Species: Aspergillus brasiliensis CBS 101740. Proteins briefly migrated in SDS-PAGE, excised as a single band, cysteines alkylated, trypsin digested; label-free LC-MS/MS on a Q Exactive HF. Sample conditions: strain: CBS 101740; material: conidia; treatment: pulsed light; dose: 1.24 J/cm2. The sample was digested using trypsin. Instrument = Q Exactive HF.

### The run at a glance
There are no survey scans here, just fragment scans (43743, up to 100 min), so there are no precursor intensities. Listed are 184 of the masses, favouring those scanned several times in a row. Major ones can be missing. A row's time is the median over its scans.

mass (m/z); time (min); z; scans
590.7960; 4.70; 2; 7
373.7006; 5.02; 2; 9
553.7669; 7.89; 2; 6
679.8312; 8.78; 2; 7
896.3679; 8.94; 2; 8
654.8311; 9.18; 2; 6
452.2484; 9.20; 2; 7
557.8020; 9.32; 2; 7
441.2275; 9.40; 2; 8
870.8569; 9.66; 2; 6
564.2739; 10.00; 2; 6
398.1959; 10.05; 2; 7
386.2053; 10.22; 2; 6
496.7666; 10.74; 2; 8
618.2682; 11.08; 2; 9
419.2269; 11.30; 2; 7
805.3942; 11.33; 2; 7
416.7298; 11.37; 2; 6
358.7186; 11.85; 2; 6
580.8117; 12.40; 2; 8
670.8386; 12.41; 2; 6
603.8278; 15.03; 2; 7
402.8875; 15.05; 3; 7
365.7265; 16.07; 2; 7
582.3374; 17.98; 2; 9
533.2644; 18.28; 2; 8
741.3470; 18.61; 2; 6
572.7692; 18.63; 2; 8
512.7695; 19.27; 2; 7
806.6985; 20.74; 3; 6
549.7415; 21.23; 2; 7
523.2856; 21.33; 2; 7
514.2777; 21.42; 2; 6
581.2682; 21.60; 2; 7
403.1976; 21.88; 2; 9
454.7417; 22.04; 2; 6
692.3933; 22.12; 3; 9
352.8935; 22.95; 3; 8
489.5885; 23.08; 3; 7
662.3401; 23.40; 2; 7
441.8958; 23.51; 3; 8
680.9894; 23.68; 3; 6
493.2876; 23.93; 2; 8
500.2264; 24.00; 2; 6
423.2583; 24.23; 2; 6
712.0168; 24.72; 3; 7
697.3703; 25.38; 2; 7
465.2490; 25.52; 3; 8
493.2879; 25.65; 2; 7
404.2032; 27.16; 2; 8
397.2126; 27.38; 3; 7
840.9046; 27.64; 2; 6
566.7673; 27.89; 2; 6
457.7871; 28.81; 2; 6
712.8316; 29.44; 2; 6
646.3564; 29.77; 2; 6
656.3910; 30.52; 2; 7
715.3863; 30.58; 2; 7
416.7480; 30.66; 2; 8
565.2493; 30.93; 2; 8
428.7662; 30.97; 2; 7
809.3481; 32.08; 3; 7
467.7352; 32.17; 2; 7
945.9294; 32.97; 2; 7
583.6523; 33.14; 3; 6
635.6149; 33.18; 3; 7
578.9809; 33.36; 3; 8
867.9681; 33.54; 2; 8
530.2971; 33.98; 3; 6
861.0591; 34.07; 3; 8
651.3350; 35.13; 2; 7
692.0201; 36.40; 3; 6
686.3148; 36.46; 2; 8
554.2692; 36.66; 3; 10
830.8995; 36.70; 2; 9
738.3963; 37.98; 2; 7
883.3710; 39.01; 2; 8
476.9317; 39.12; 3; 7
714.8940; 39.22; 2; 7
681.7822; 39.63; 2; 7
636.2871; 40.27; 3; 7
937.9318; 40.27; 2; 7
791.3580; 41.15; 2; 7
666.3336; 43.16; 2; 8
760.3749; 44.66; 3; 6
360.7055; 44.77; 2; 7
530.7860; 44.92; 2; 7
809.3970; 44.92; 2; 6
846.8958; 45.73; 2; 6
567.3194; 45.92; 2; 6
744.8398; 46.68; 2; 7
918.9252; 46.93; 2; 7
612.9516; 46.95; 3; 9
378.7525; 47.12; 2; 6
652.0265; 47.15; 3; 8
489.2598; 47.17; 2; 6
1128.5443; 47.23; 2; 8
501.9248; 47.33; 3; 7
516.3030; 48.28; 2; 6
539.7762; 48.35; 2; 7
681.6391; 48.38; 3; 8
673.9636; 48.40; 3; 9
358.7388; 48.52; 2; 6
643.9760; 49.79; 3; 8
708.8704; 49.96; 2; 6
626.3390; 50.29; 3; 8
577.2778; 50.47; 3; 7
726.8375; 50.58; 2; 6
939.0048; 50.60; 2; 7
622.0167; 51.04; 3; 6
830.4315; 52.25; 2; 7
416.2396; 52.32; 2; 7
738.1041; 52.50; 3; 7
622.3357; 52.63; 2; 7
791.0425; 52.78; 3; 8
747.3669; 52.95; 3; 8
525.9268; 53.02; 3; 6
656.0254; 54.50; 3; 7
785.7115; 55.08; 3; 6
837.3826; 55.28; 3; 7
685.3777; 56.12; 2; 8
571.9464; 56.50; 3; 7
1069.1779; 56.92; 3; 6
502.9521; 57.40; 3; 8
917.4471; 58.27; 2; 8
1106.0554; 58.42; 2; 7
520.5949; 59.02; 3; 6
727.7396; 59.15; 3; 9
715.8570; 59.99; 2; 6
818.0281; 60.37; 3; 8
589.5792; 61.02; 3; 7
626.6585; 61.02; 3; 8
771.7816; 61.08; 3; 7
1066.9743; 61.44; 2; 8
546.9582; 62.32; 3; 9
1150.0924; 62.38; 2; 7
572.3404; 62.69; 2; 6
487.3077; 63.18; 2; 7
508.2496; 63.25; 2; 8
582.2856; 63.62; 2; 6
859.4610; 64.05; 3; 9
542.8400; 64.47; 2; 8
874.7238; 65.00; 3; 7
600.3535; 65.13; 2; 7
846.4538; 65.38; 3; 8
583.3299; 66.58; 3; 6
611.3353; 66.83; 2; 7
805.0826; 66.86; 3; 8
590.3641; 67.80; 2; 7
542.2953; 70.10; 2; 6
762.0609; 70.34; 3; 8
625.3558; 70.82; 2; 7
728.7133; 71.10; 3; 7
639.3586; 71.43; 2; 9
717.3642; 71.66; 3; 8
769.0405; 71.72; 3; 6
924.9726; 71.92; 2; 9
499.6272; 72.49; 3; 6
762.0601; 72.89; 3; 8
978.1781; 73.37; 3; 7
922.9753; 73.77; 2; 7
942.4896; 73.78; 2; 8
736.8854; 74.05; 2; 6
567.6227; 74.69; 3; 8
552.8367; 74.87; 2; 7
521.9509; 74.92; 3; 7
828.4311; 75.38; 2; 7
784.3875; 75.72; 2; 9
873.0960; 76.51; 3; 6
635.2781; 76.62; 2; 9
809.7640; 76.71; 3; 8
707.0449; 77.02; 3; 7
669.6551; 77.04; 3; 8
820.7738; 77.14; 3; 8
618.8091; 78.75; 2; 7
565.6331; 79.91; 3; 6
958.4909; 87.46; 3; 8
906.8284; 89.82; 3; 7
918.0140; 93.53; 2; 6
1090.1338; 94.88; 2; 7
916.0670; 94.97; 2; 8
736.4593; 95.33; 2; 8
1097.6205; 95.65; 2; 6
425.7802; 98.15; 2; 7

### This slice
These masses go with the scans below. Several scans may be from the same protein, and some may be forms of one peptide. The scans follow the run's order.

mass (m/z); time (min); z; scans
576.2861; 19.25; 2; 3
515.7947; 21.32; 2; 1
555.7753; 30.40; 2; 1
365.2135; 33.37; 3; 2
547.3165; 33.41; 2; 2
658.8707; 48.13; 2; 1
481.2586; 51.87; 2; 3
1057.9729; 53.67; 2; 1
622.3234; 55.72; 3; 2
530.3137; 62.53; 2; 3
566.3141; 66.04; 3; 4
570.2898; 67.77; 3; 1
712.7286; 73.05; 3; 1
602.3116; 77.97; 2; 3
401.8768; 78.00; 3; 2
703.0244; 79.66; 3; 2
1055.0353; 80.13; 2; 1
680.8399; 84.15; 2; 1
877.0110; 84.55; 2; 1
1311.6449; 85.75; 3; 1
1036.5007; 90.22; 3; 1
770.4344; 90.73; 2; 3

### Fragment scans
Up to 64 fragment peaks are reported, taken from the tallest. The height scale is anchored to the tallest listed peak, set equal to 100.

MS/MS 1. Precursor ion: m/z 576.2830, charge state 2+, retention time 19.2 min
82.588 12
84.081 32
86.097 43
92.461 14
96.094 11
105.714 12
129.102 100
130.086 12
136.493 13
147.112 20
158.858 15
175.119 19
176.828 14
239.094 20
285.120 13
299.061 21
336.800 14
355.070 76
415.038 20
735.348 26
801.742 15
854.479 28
Peak annotations: no ion series assigned
Sequence: unknown

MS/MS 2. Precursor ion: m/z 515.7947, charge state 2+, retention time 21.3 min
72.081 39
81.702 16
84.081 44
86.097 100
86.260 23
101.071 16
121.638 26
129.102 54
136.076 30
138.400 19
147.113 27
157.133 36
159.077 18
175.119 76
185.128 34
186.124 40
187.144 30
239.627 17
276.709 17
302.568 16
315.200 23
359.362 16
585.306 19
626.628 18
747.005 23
Peak annotations: no ion series assigned
Sequence: no confident match

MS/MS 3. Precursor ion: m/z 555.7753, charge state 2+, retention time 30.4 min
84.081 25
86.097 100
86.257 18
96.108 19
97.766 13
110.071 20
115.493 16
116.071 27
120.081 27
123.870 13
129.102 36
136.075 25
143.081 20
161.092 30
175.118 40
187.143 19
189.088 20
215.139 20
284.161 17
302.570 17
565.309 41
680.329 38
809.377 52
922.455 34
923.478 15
Peak annotations: 175.118 [y1] | 565.309 [y4] | 680.329 [y5] | 809.377 [y6] | 922.455 [y7] | 189.088 [b2] | 284.161 [b3-H2O] | 161.092 [a2] | 187.143 [int(TL-CO)] | 215.139 [int(TL)] | 86.097 [L/I immonium] | 136.075 [Y immonium]
Sequence: STLEDYQVR
Probability: 0.99
Protein: Importin N-terminal domain-containing protein (ASPBRDRAFT_56481, A0A1L9UGB0)

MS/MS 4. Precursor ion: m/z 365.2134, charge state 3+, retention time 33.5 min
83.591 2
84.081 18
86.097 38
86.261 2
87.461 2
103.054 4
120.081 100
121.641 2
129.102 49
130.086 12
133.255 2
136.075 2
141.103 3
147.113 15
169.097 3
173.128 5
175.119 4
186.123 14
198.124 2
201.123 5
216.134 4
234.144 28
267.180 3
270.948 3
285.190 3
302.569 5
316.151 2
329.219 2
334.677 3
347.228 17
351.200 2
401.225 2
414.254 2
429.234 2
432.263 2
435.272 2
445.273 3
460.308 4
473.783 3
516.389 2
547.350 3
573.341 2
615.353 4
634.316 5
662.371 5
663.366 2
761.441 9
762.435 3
Peak annotations: 147.113 [y1] | 234.144 [y2] | 347.228 [y3] | 460.308 [y4] | 547.350 [y5] | 662.371 [y6] | 761.441 [y7] | 445.273 [y8 2+] | 473.783 [y9 2+] | 432.263 [b4] | 634.316 [b6] | 129.102 [y1-H2O] | 130.086 [y1-NH3] | 216.134 [y2-H2O] | 329.219 [y3-H2O] | 414.254 [b4-H2O] | 173.128 [int(SL-CO)] | 186.123 [int(GK)] | 201.123 [int(SL)] | 285.190 [int(GKV)] | 316.151 [int(DSL)] | 429.234 [int(DSLL)] | 84.081 [K-NH3 immonium] | 86.097 [L/I immonium] | 120.081 [F immonium]
Sequence: FGKVDSLLSK
Probability: 0.99
Protein: Cholesterol oxidase (ASPBRDRAFT_204420, A0A1L9URA2)

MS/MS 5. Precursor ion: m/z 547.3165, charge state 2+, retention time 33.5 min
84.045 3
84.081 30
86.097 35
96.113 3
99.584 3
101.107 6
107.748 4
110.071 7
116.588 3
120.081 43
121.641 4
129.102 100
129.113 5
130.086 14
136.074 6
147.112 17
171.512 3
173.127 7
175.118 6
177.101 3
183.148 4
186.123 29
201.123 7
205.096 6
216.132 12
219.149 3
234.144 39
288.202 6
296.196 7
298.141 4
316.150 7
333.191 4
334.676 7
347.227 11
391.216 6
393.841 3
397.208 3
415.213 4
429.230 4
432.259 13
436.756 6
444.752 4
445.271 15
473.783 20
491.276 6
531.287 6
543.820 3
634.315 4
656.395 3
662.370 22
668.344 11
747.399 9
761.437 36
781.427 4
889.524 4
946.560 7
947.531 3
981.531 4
Same neutral mass as scan 4, at another charge and at about the same time. Recurring here: that scan's b6, y1, y2, y3, y6, y7, y8 2+ and y9 2+.
Peak annotations: 147.112 [y1] | 234.144 [y2] | 347.227 [y3] | 662.370 [y6] | 761.437 [y7] | 889.524 [y8] | 445.271 [y8 2+] | 946.560 [y9] | 473.783 [y9 2+] | 205.096 [b2] | 333.191 [b3] | 432.259 [b4] | 634.315 [b6] | 747.399 [b7] | 129.102 [y1-H2O] | 130.086 [y1-NH3] | 216.132 [y2-H2O] | 436.756 [y8-NH3 2+] | 177.101 [a2] | 173.127 [int(SL-CO)] | 186.123 [int(GK)] | 201.123 [int(SL)] | 298.141 [int(DSL-H2O)] | 316.150 [int(DSL)] | 429.230 [int(DSLL)] | 84.081 [K-NH3 immonium] | 86.097 [L/I immonium] | 101.107 [K immonium] | 120.081 [F immonium]
Sequence: FGKVDSLLSK
Probability: 0.99
Protein: Cholesterol oxidase (ASPBRDRAFT_204420, A0A1L9URA2)

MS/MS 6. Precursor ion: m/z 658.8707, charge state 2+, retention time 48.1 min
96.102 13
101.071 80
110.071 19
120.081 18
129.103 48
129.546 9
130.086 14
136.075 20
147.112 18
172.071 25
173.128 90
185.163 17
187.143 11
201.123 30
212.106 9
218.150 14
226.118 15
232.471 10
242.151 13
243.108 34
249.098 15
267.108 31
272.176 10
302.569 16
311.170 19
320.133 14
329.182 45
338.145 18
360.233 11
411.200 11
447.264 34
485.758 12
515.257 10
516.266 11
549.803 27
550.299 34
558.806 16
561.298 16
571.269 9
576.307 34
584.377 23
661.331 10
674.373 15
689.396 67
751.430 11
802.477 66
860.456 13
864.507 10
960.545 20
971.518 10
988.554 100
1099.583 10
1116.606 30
Peak annotations: 147.112 [y1] | 360.233 [y3] | 447.264 [y4] | 576.307 [y5] | 689.396 [y6] | 802.477 [y7] | 988.554 [y8] | 1116.606 [y9] | 558.806 [y9 2+] | 201.123 [b2] | 329.182 [b3] | 515.257 [b4] | 129.103 [y1-H2O] | 130.086 [y1-NH3] | 971.518 [y8-NH3] | 1099.583 [y9-NH3] | 549.803 [y9-H2O 2+] | 550.299 [y9-NH3 2+] | 311.170 [b3-H2O] | 173.128 [a2] | 242.151 [int(LQ)] | 101.071 [Q immonium]
Sequence: SLQWLLESGRK
Probability: 0.99
Protein: Cholesterol oxidase (ASPBRDRAFT_204420, A0A1L9URA2)

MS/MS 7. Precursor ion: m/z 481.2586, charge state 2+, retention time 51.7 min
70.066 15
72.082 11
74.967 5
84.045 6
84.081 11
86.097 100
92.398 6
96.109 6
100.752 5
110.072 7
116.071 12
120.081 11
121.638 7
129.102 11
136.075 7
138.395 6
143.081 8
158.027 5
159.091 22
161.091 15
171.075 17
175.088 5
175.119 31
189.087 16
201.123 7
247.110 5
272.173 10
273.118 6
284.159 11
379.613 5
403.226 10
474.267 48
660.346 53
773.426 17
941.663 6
Peak annotations: 175.119 [y1] | 403.226 [y3] | 474.267 [y4] | 660.346 [y5] | 773.426 [y6] | 189.087 [b2] | 273.118 [y2-NH3] | 171.075 [b2-H2O] | 284.159 [b3-H2O] | 161.091 [a2] | 86.097 [L/I immonium] | 159.091 [W immonium]
Sequence: STLWALDR
Probability: 0.99
Protein: cAMP-dependent protein kinase regulatory subunit (ASPBRDRAFT_43348, A0A1L9UJU7)

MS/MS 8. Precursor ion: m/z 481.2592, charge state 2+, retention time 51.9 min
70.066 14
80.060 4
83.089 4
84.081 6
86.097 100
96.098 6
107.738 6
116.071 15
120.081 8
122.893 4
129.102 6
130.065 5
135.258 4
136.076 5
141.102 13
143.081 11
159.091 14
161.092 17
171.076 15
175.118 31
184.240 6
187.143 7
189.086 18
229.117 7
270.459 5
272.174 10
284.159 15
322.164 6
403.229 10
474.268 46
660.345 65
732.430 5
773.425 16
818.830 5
Same precursor as scan 7 and at about the same time. The peaks in common include scan 7's b2, y1, y3, y4, y5 and y6.
Peak annotations: 175.118 [y1] | 403.229 [y3] | 474.268 [y4] | 660.345 [y5] | 773.425 [y6] | 189.086 [b2] | 322.164 [y5-NH3 2+] | 171.076 [b2-H2O] | 284.159 [b3-H2O] | 161.092 [a2] | 229.117 [int(LD)] | 86.097 [L/I immonium] | 159.091 [W immonium]
Sequence: STLWALDR
Probability: 0.99
Protein: cAMP-dependent protein kinase regulatory subunit (ASPBRDRAFT_43348, A0A1L9UJU7)

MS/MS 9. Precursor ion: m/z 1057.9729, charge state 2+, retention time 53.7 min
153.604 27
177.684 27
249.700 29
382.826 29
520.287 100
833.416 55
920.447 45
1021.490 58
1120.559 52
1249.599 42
Peak annotations: 520.287 [y4] | 833.416 [y7] | 920.447 [y8] | 1021.490 [y9] | 1120.559 [y10] | 1249.599 [y11]
Sequence: ISEEDEYEVTSPTDPTFR
Probability: 0.90
Protein: cAMP-dependent protein kinase regulatory subunit (ASPBRDRAFT_43348, A0A1L9UJU7)

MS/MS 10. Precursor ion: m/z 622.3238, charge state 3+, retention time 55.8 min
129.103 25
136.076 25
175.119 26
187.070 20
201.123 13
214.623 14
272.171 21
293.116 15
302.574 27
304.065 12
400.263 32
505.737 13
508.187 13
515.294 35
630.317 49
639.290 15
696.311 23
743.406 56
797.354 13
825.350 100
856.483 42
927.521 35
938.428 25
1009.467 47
Peak annotations: 175.119 [y1] | 272.171 [y2] | 400.263 [y3] | 515.294 [y4] | 630.317 [y5] | 743.406 [y6] | 856.483 [y7] | 927.521 [y8] | 639.290 [b5] | 696.311 [b6] | 825.350 [b7] | 938.428 [b8] | 1009.467 [b9] | 797.354 [a7] | 187.070 [int(GE)] | 136.076 [Y immonium]
Sequence: RGDYFGELALLDDKPR
Probability: 0.99
Protein: cAMP-dependent protein kinase regulatory subunit (ASPBRDRAFT_43348, A0A1L9UJU7)

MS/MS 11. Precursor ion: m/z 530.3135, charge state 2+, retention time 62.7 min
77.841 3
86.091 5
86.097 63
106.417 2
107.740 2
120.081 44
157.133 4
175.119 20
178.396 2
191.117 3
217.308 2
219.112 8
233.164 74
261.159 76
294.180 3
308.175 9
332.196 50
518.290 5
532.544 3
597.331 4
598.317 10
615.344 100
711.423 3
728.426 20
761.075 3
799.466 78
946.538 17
Peak annotations: 175.119 [y1] | 518.290 [y4] | 615.344 [y5] | 308.175 [y5 2+] | 728.426 [y6] | 799.466 [y7] | 946.538 [y8] | 261.159 [b2] | 332.196 [b3] | 597.331 [y5-H2O] | 598.317 [y5-NH3] | 233.164 [a2] | 191.117 [int(FA-CO)] | 219.112 [int(FA)] | 86.097 [L/I immonium] | 120.081 [F immonium]
Sequence: IFALPTIER
Probability: 0.99
Protein: Cholesterol oxidase (ASPBRDRAFT_204420, A0A1L9URA2)

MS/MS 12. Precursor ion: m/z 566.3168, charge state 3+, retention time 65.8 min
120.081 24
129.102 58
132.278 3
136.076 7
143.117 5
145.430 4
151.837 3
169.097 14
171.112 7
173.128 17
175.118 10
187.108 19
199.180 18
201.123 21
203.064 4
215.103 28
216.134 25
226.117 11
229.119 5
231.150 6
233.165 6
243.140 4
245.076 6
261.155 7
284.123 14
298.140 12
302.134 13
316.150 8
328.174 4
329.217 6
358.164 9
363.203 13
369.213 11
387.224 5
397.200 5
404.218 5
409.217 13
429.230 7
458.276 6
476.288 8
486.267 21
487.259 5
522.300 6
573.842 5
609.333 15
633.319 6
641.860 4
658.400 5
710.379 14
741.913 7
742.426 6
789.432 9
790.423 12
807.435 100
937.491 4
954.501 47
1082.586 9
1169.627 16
Peak annotations: 175.118 [y1] | 409.217 [y3] | 522.300 [y4] | 609.333 [y5] | 710.379 [y6] | 807.435 [y7] | 404.218 [y7 2+] | 954.501 [y8] | 1082.586 [y9] | 1169.627 [y10] | 641.860 [y11 2+] | 741.913 [y13 2+] | 215.103 [b2] | 302.134 [b3] | 789.432 [y7-H2O] | 284.123 [b3-H2O] | 187.108 [a2] | 173.128 [int(SL-CO)] | 201.123 [int(SL)] | 203.064 [int(DS)] | 216.134 [int(SK)] | 298.140 [int(DSL-H2O)] | 316.150 [int(DSL)] | 329.217 [int(LSK)] | 363.203 [int(SKF)] | 429.230 [int(DSLL)] | 476.288 [int(LSKF)] | 633.319 [int(PTSLYA)] | 120.081 [F immonium] | 136.076 [Y immonium]
Sequence: VDSLLSKFPTSLYAR
Probability: 0.99
Protein: Cholesterol oxidase (ASPBRDRAFT_204420, A0A1L9URA2)

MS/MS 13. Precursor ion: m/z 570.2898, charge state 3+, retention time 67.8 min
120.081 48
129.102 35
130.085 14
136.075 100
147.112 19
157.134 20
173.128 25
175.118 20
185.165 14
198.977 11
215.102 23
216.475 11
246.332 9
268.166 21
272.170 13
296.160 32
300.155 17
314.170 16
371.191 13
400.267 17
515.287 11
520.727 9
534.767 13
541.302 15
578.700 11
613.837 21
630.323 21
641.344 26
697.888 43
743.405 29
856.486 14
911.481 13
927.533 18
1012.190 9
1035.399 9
Relative to scan 10, this peptide measures about 156.10 Da lighter. The peaks in common include scan 10's y1, y2, y3, y4, y5, y6, y7 and y8.
Peak annotations: 175.118 [y1] | 272.170 [y2] | 400.267 [y3] | 515.287 [y4] | 630.323 [y5] | 743.405 [y6] | 856.486 [y7] | 927.533 [y8] | 613.837 [y11 2+] | 296.160 [int(ELA-H2O)] | 300.155 [int(GEL)] | 314.170 [int(ELA)] | 371.191 [int(GELA)] | 120.081 [F immonium] | 136.075 [Y immonium]
Sequence: GDYFGELALLDDKPR
Probability: 0.99
Protein: cAMP-dependent protein kinase regulatory subunit (ASPBRDRAFT_43348, A0A1L9UJU7)

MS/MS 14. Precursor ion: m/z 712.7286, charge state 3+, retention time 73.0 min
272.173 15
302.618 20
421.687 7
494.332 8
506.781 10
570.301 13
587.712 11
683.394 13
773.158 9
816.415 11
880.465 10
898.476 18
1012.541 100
Peak annotations: 272.173 [y2] | 816.415 [y7] | 1012.541 [y9] | 506.781 [y9 2+] | 570.301 [b5] | 683.394 [b6] | 898.476 [b8] | 880.465 [b8-H2O]
Sequence: YHAVVLTNIIPVLNSTEPR
Probability: 0.90
Protein: Importin N-terminal domain-containing protein (ASPBRDRAFT_56481, A0A1L9UGB0)

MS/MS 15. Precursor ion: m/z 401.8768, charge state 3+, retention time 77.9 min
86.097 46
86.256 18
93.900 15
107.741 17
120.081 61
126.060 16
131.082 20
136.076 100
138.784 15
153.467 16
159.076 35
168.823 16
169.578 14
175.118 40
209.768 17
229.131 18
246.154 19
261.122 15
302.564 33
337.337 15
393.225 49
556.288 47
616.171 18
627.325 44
Peak annotations: 175.118 [y1] | 246.154 [y2] | 393.225 [y3] | 556.288 [y4] | 627.325 [y5] | 159.076 [b2] | 229.131 [y2-NH3] | 131.082 [a2] | 86.097 [L/I immonium] | 120.081 [F immonium] | 136.076 [Y immonium]
Sequence: SAASFLAYFAR
Probability: 0.99
Protein: Cholesterol oxidase (ASPBRDRAFT_204420, A0A1L9URA2)

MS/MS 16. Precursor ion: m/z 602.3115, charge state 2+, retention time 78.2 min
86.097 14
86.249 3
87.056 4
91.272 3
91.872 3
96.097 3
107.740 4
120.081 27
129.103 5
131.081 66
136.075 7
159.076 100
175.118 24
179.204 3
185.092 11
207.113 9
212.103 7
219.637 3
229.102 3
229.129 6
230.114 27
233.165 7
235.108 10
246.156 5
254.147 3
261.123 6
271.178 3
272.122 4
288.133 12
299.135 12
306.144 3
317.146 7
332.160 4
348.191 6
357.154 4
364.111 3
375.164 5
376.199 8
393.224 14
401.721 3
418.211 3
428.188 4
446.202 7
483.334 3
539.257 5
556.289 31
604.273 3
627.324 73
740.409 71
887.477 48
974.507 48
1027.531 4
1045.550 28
Same neutral mass as scan 15, at another charge and at about the same time. The peaks in common include that scan's b2, y1, y2, y3, y4 and y5.
Peak annotations: 175.118 [y1] | 246.156 [y2] | 393.224 [y3] | 556.289 [y4] | 627.324 [y5] | 740.409 [y6] | 887.477 [y7] | 974.507 [y8] | 1045.550 [y9] | 159.076 [b2] | 230.114 [b3] | 317.146 [b4] | 229.129 [y2-NH3] | 376.199 [y3-NH3] | 539.257 [y4-NH3] | 1027.531 [y9-H2O] | 212.103 [b3-H2O] | 299.135 [b4-H2O] | 446.202 [b5-H2O] | 131.081 [a2] | 207.113 [int(SF-CO)] | 235.108 [int(SF)] | 288.133 [int(ASF-H2O)] | 306.144 [int(ASF)] | 348.191 [int(SFL)] | 86.097 [L/I immonium] | 120.081 [F immonium] | 136.075 [Y immonium]
Sequence: SAASFLAYFAR
Probability: 0.99
Protein: Cholesterol oxidase (ASPBRDRAFT_204420, A0A1L9URA2)

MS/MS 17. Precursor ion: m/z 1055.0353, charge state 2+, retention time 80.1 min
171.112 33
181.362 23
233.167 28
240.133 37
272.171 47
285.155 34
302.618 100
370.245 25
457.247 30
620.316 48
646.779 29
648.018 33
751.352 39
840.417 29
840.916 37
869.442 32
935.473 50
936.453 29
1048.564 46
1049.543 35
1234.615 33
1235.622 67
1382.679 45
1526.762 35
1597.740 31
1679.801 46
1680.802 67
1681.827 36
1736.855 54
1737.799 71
Peak annotations: 272.171 [y2] | 457.247 [y4] | 620.316 [y5] | 751.352 [y6] | 935.473 [y8] | 1048.564 [y9] | 1234.615 [y11] | 1679.801 [y16] | 840.417 [y16 2+] | 1736.855 [y17] | 171.112 [b2] | 240.133 [b3-H2O] | 840.916 [y16 2+ M+1] | 1235.622 [y11 M+1] | 1680.802 [y16 M+1]
Sequence: VASIGPGGSFGELALMYNAPR with an M+2 precursor
Probability: 0.99
Protein: cAMP-dependent protein kinase regulatory subunit (ASPBRDRAFT_43348, A0A1L9UJU7)

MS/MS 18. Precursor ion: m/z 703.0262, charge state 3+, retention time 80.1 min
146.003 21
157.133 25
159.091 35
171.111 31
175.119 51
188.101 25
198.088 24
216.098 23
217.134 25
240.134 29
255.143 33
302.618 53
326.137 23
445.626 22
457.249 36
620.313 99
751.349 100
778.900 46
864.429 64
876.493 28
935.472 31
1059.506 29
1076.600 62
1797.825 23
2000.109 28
Peak annotations: 175.119 [y1] | 457.249 [y4] | 620.313 [y5] | 751.349 [y6] | 864.429 [y7] | 935.472 [y8] | 171.111 [b2] | 1059.506 [b12] | 255.143 [y2-NH3] | 240.134 [b3-H2O]
Sequence: VASIGPGGSFGELALMYNAPR
Probability: 0.90
Protein: cAMP-dependent protein kinase regulatory subunit (ASPBRDRAFT_43348, A0A1L9UJU7)

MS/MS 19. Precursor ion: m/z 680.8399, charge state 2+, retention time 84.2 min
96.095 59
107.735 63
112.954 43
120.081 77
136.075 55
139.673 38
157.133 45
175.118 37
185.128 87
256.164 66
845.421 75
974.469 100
Peak annotations: 175.118 [y1] | 845.421 [y7] | 974.469 [y8] | 185.128 [b2] | 256.164 [b3] | 157.133 [a2] | 120.081 [F immonium]
Sequence: IAAMEAFASFFR
Probability: 0.90
Protein: Importin N-terminal domain-containing protein (ASPBRDRAFT_56481, A0A1L9UGB0)

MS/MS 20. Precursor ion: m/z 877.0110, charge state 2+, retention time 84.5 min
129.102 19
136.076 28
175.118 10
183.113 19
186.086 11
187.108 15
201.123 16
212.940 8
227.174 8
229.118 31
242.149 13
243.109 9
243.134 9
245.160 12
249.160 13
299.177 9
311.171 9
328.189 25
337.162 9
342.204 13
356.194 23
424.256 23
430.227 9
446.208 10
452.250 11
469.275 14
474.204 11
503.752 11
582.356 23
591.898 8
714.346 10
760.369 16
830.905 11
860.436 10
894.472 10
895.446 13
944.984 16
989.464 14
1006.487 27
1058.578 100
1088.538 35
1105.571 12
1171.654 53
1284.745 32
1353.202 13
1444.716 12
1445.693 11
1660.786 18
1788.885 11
Peak annotations: 175.118 [y1] | 1058.578 [y9] | 1171.654 [y10] | 1284.745 [y11] | 356.194 [b4] | 469.275 [b5] | 582.356 [b6] | 452.250 [b5-NH3] | 243.109 [int(GGQ)]
Sequence: LGGQIILPATFAWIPR
Probability: 0.90
Protein: Importin N-terminal domain-containing protein (ASPBRDRAFT_56481, A0A1L9UGB0)

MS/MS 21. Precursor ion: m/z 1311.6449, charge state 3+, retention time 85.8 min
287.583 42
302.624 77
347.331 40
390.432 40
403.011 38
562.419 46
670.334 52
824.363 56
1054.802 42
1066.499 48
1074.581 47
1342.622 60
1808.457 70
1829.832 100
Peak annotations: 824.363 [y8] | 1066.499 [y10] | 1342.622 [y12] | 1829.832 [y17] | 670.334 [b7] | 1074.581 [b10]
Sequence: IADALDAIKYPAGSTIISEGDPGDAFYLLESGEADAFK with an M+2 precursor
Probability: 0.60
Other candidates: other, 0.40
Protein: cAMP-dependent protein kinase regulatory subunit (ASPBRDRAFT_43348, A0A1L9UJU7), if the peptide is right

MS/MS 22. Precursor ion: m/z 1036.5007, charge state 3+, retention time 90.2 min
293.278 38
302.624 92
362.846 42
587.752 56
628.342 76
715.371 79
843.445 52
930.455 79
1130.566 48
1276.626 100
Peak annotations: 628.342 [y6] | 715.371 [y7] | 843.445 [y8] | 930.455 [y9] | 1276.626 [y12]
Sequence: QYTDN(deam)GDQWPELLGVLFQASQSPDAGLR with an M+1 precursor
Probability: 0.45
Other candidates: QYTDNGDQWPELLGVLFQASQSPDAGLR with an M+2 precursor, 0.10; other, 0.45
Protein: Importin N-terminal domain-containing protein (ASPBRDRAFT_56481, A0A1L9UGB0), if the peptide is right

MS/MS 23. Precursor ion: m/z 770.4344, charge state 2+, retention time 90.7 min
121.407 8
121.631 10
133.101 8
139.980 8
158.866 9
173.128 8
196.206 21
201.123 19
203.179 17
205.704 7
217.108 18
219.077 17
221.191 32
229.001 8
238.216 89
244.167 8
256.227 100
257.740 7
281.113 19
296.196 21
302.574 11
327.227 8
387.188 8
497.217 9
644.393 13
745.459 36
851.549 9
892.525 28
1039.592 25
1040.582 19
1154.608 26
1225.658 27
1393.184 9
Peak annotations: no ion series assigned
Sequence: no reliable match

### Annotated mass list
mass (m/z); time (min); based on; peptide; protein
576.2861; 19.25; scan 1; no label; -
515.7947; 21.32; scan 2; no label; -
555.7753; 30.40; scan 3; STLEDYQVR; Importin N-terminal domain-containing protein (A0A1L9UGB0)
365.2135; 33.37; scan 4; FGKVDSLLSK; Cholesterol oxidase (A0A1L9URA2)
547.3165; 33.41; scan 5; FGKVDSLLSK; Cholesterol oxidase (A0A1L9URA2)
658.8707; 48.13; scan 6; SLQWLLESGRK; Cholesterol oxidase (A0A1L9URA2)
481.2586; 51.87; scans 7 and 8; STLWALDR; cAMP-dependent protein kinase regulatory subunit (A0A1L9UJU7)
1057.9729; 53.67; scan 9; ISEEDEYEVTSPTDPTFR; cAMP-dependent protein kinase regulatory subunit (A0A1L9UJU7)
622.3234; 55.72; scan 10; RGDYFGELALLDDKPR; cAMP-dependent protein kinase regulatory subunit (A0A1L9UJU7)
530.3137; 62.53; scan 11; IFALPTIER; Cholesterol oxidase (A0A1L9URA2)
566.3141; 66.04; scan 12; VDSLLSKFPTSLYAR; Cholesterol oxidase (A0A1L9URA2)
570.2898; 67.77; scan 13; GDYFGELALLDDKPR; cAMP-dependent protein kinase regulatory subunit (A0A1L9UJU7)
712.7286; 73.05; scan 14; YHAVVLTNIIPVLNSTEPR; Importin N-terminal domain-containing protein (A0A1L9UGB0)
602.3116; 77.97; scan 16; SAASFLAYFAR; Cholesterol oxidase (A0A1L9URA2)
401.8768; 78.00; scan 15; SAASFLAYFAR; Cholesterol oxidase (A0A1L9URA2)
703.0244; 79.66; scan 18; VASIGPGGSFGELALMYNAPR; cAMP-dependent protein kinase regulatory subunit (A0A1L9UJU7)
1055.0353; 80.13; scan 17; VASIGPGGSFGELALMYNAPR with an M+2 precursor; cAMP-dependent protein kinase regulatory subunit (A0A1L9UJU7)
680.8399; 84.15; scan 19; IAAMEAFASFFR; Importin N-terminal domain-containing protein (A0A1L9UGB0)
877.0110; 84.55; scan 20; LGGQIILPATFAWIPR; Importin N-terminal domain-containing protein (A0A1L9UGB0)
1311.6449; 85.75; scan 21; IADALDAIKYPAGSTIISEGDPGDAFYLLESGEADAFK with an M+2 precursor (uncertain); cAMP-dependent protein kinase regulatory subunit (A0A1L9UJU7), if the peptide is right
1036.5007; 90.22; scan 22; QYTDN(deam)GDQWPELLGVLFQASQSPDAGLR with an M+1 precursor (only a guess); Importin N-terminal domain-containing protein (A0A1L9UGB0), if the peptide is right
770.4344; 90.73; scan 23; no label; -

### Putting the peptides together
- Scans 3, 14, 19 and 20: 4 peptides of Importin N-terminal domain-containing protein (ASPBRDRAFT_56481, A0A1L9UGB0). These scans cover residues 197-208, 362-377, 450-468 and 804-812 of its 1095 residues. Scan 22 may belong here too.
- Scans 4, 5, 6, 11, 12, 15 and 16: 5 peptides of Cholesterol oxidase (ASPBRDRAFT_204420, A0A1L9URA2). These scans cover residues 896-906, 982-990, 1091-1108 and 1185-1195 of its 1305 residues.
- Scans 7, 8, 9, 10, 13, 17 and 18: 5 peptides of cAMP-dependent protein kinase regulatory subunit (ASPBRDRAFT_43348, A0A1L9UJU7). These scans cover residues 28-45, 227-247, 258-265 and 353-368 of its 411 residues. Scan 21 may belong here too.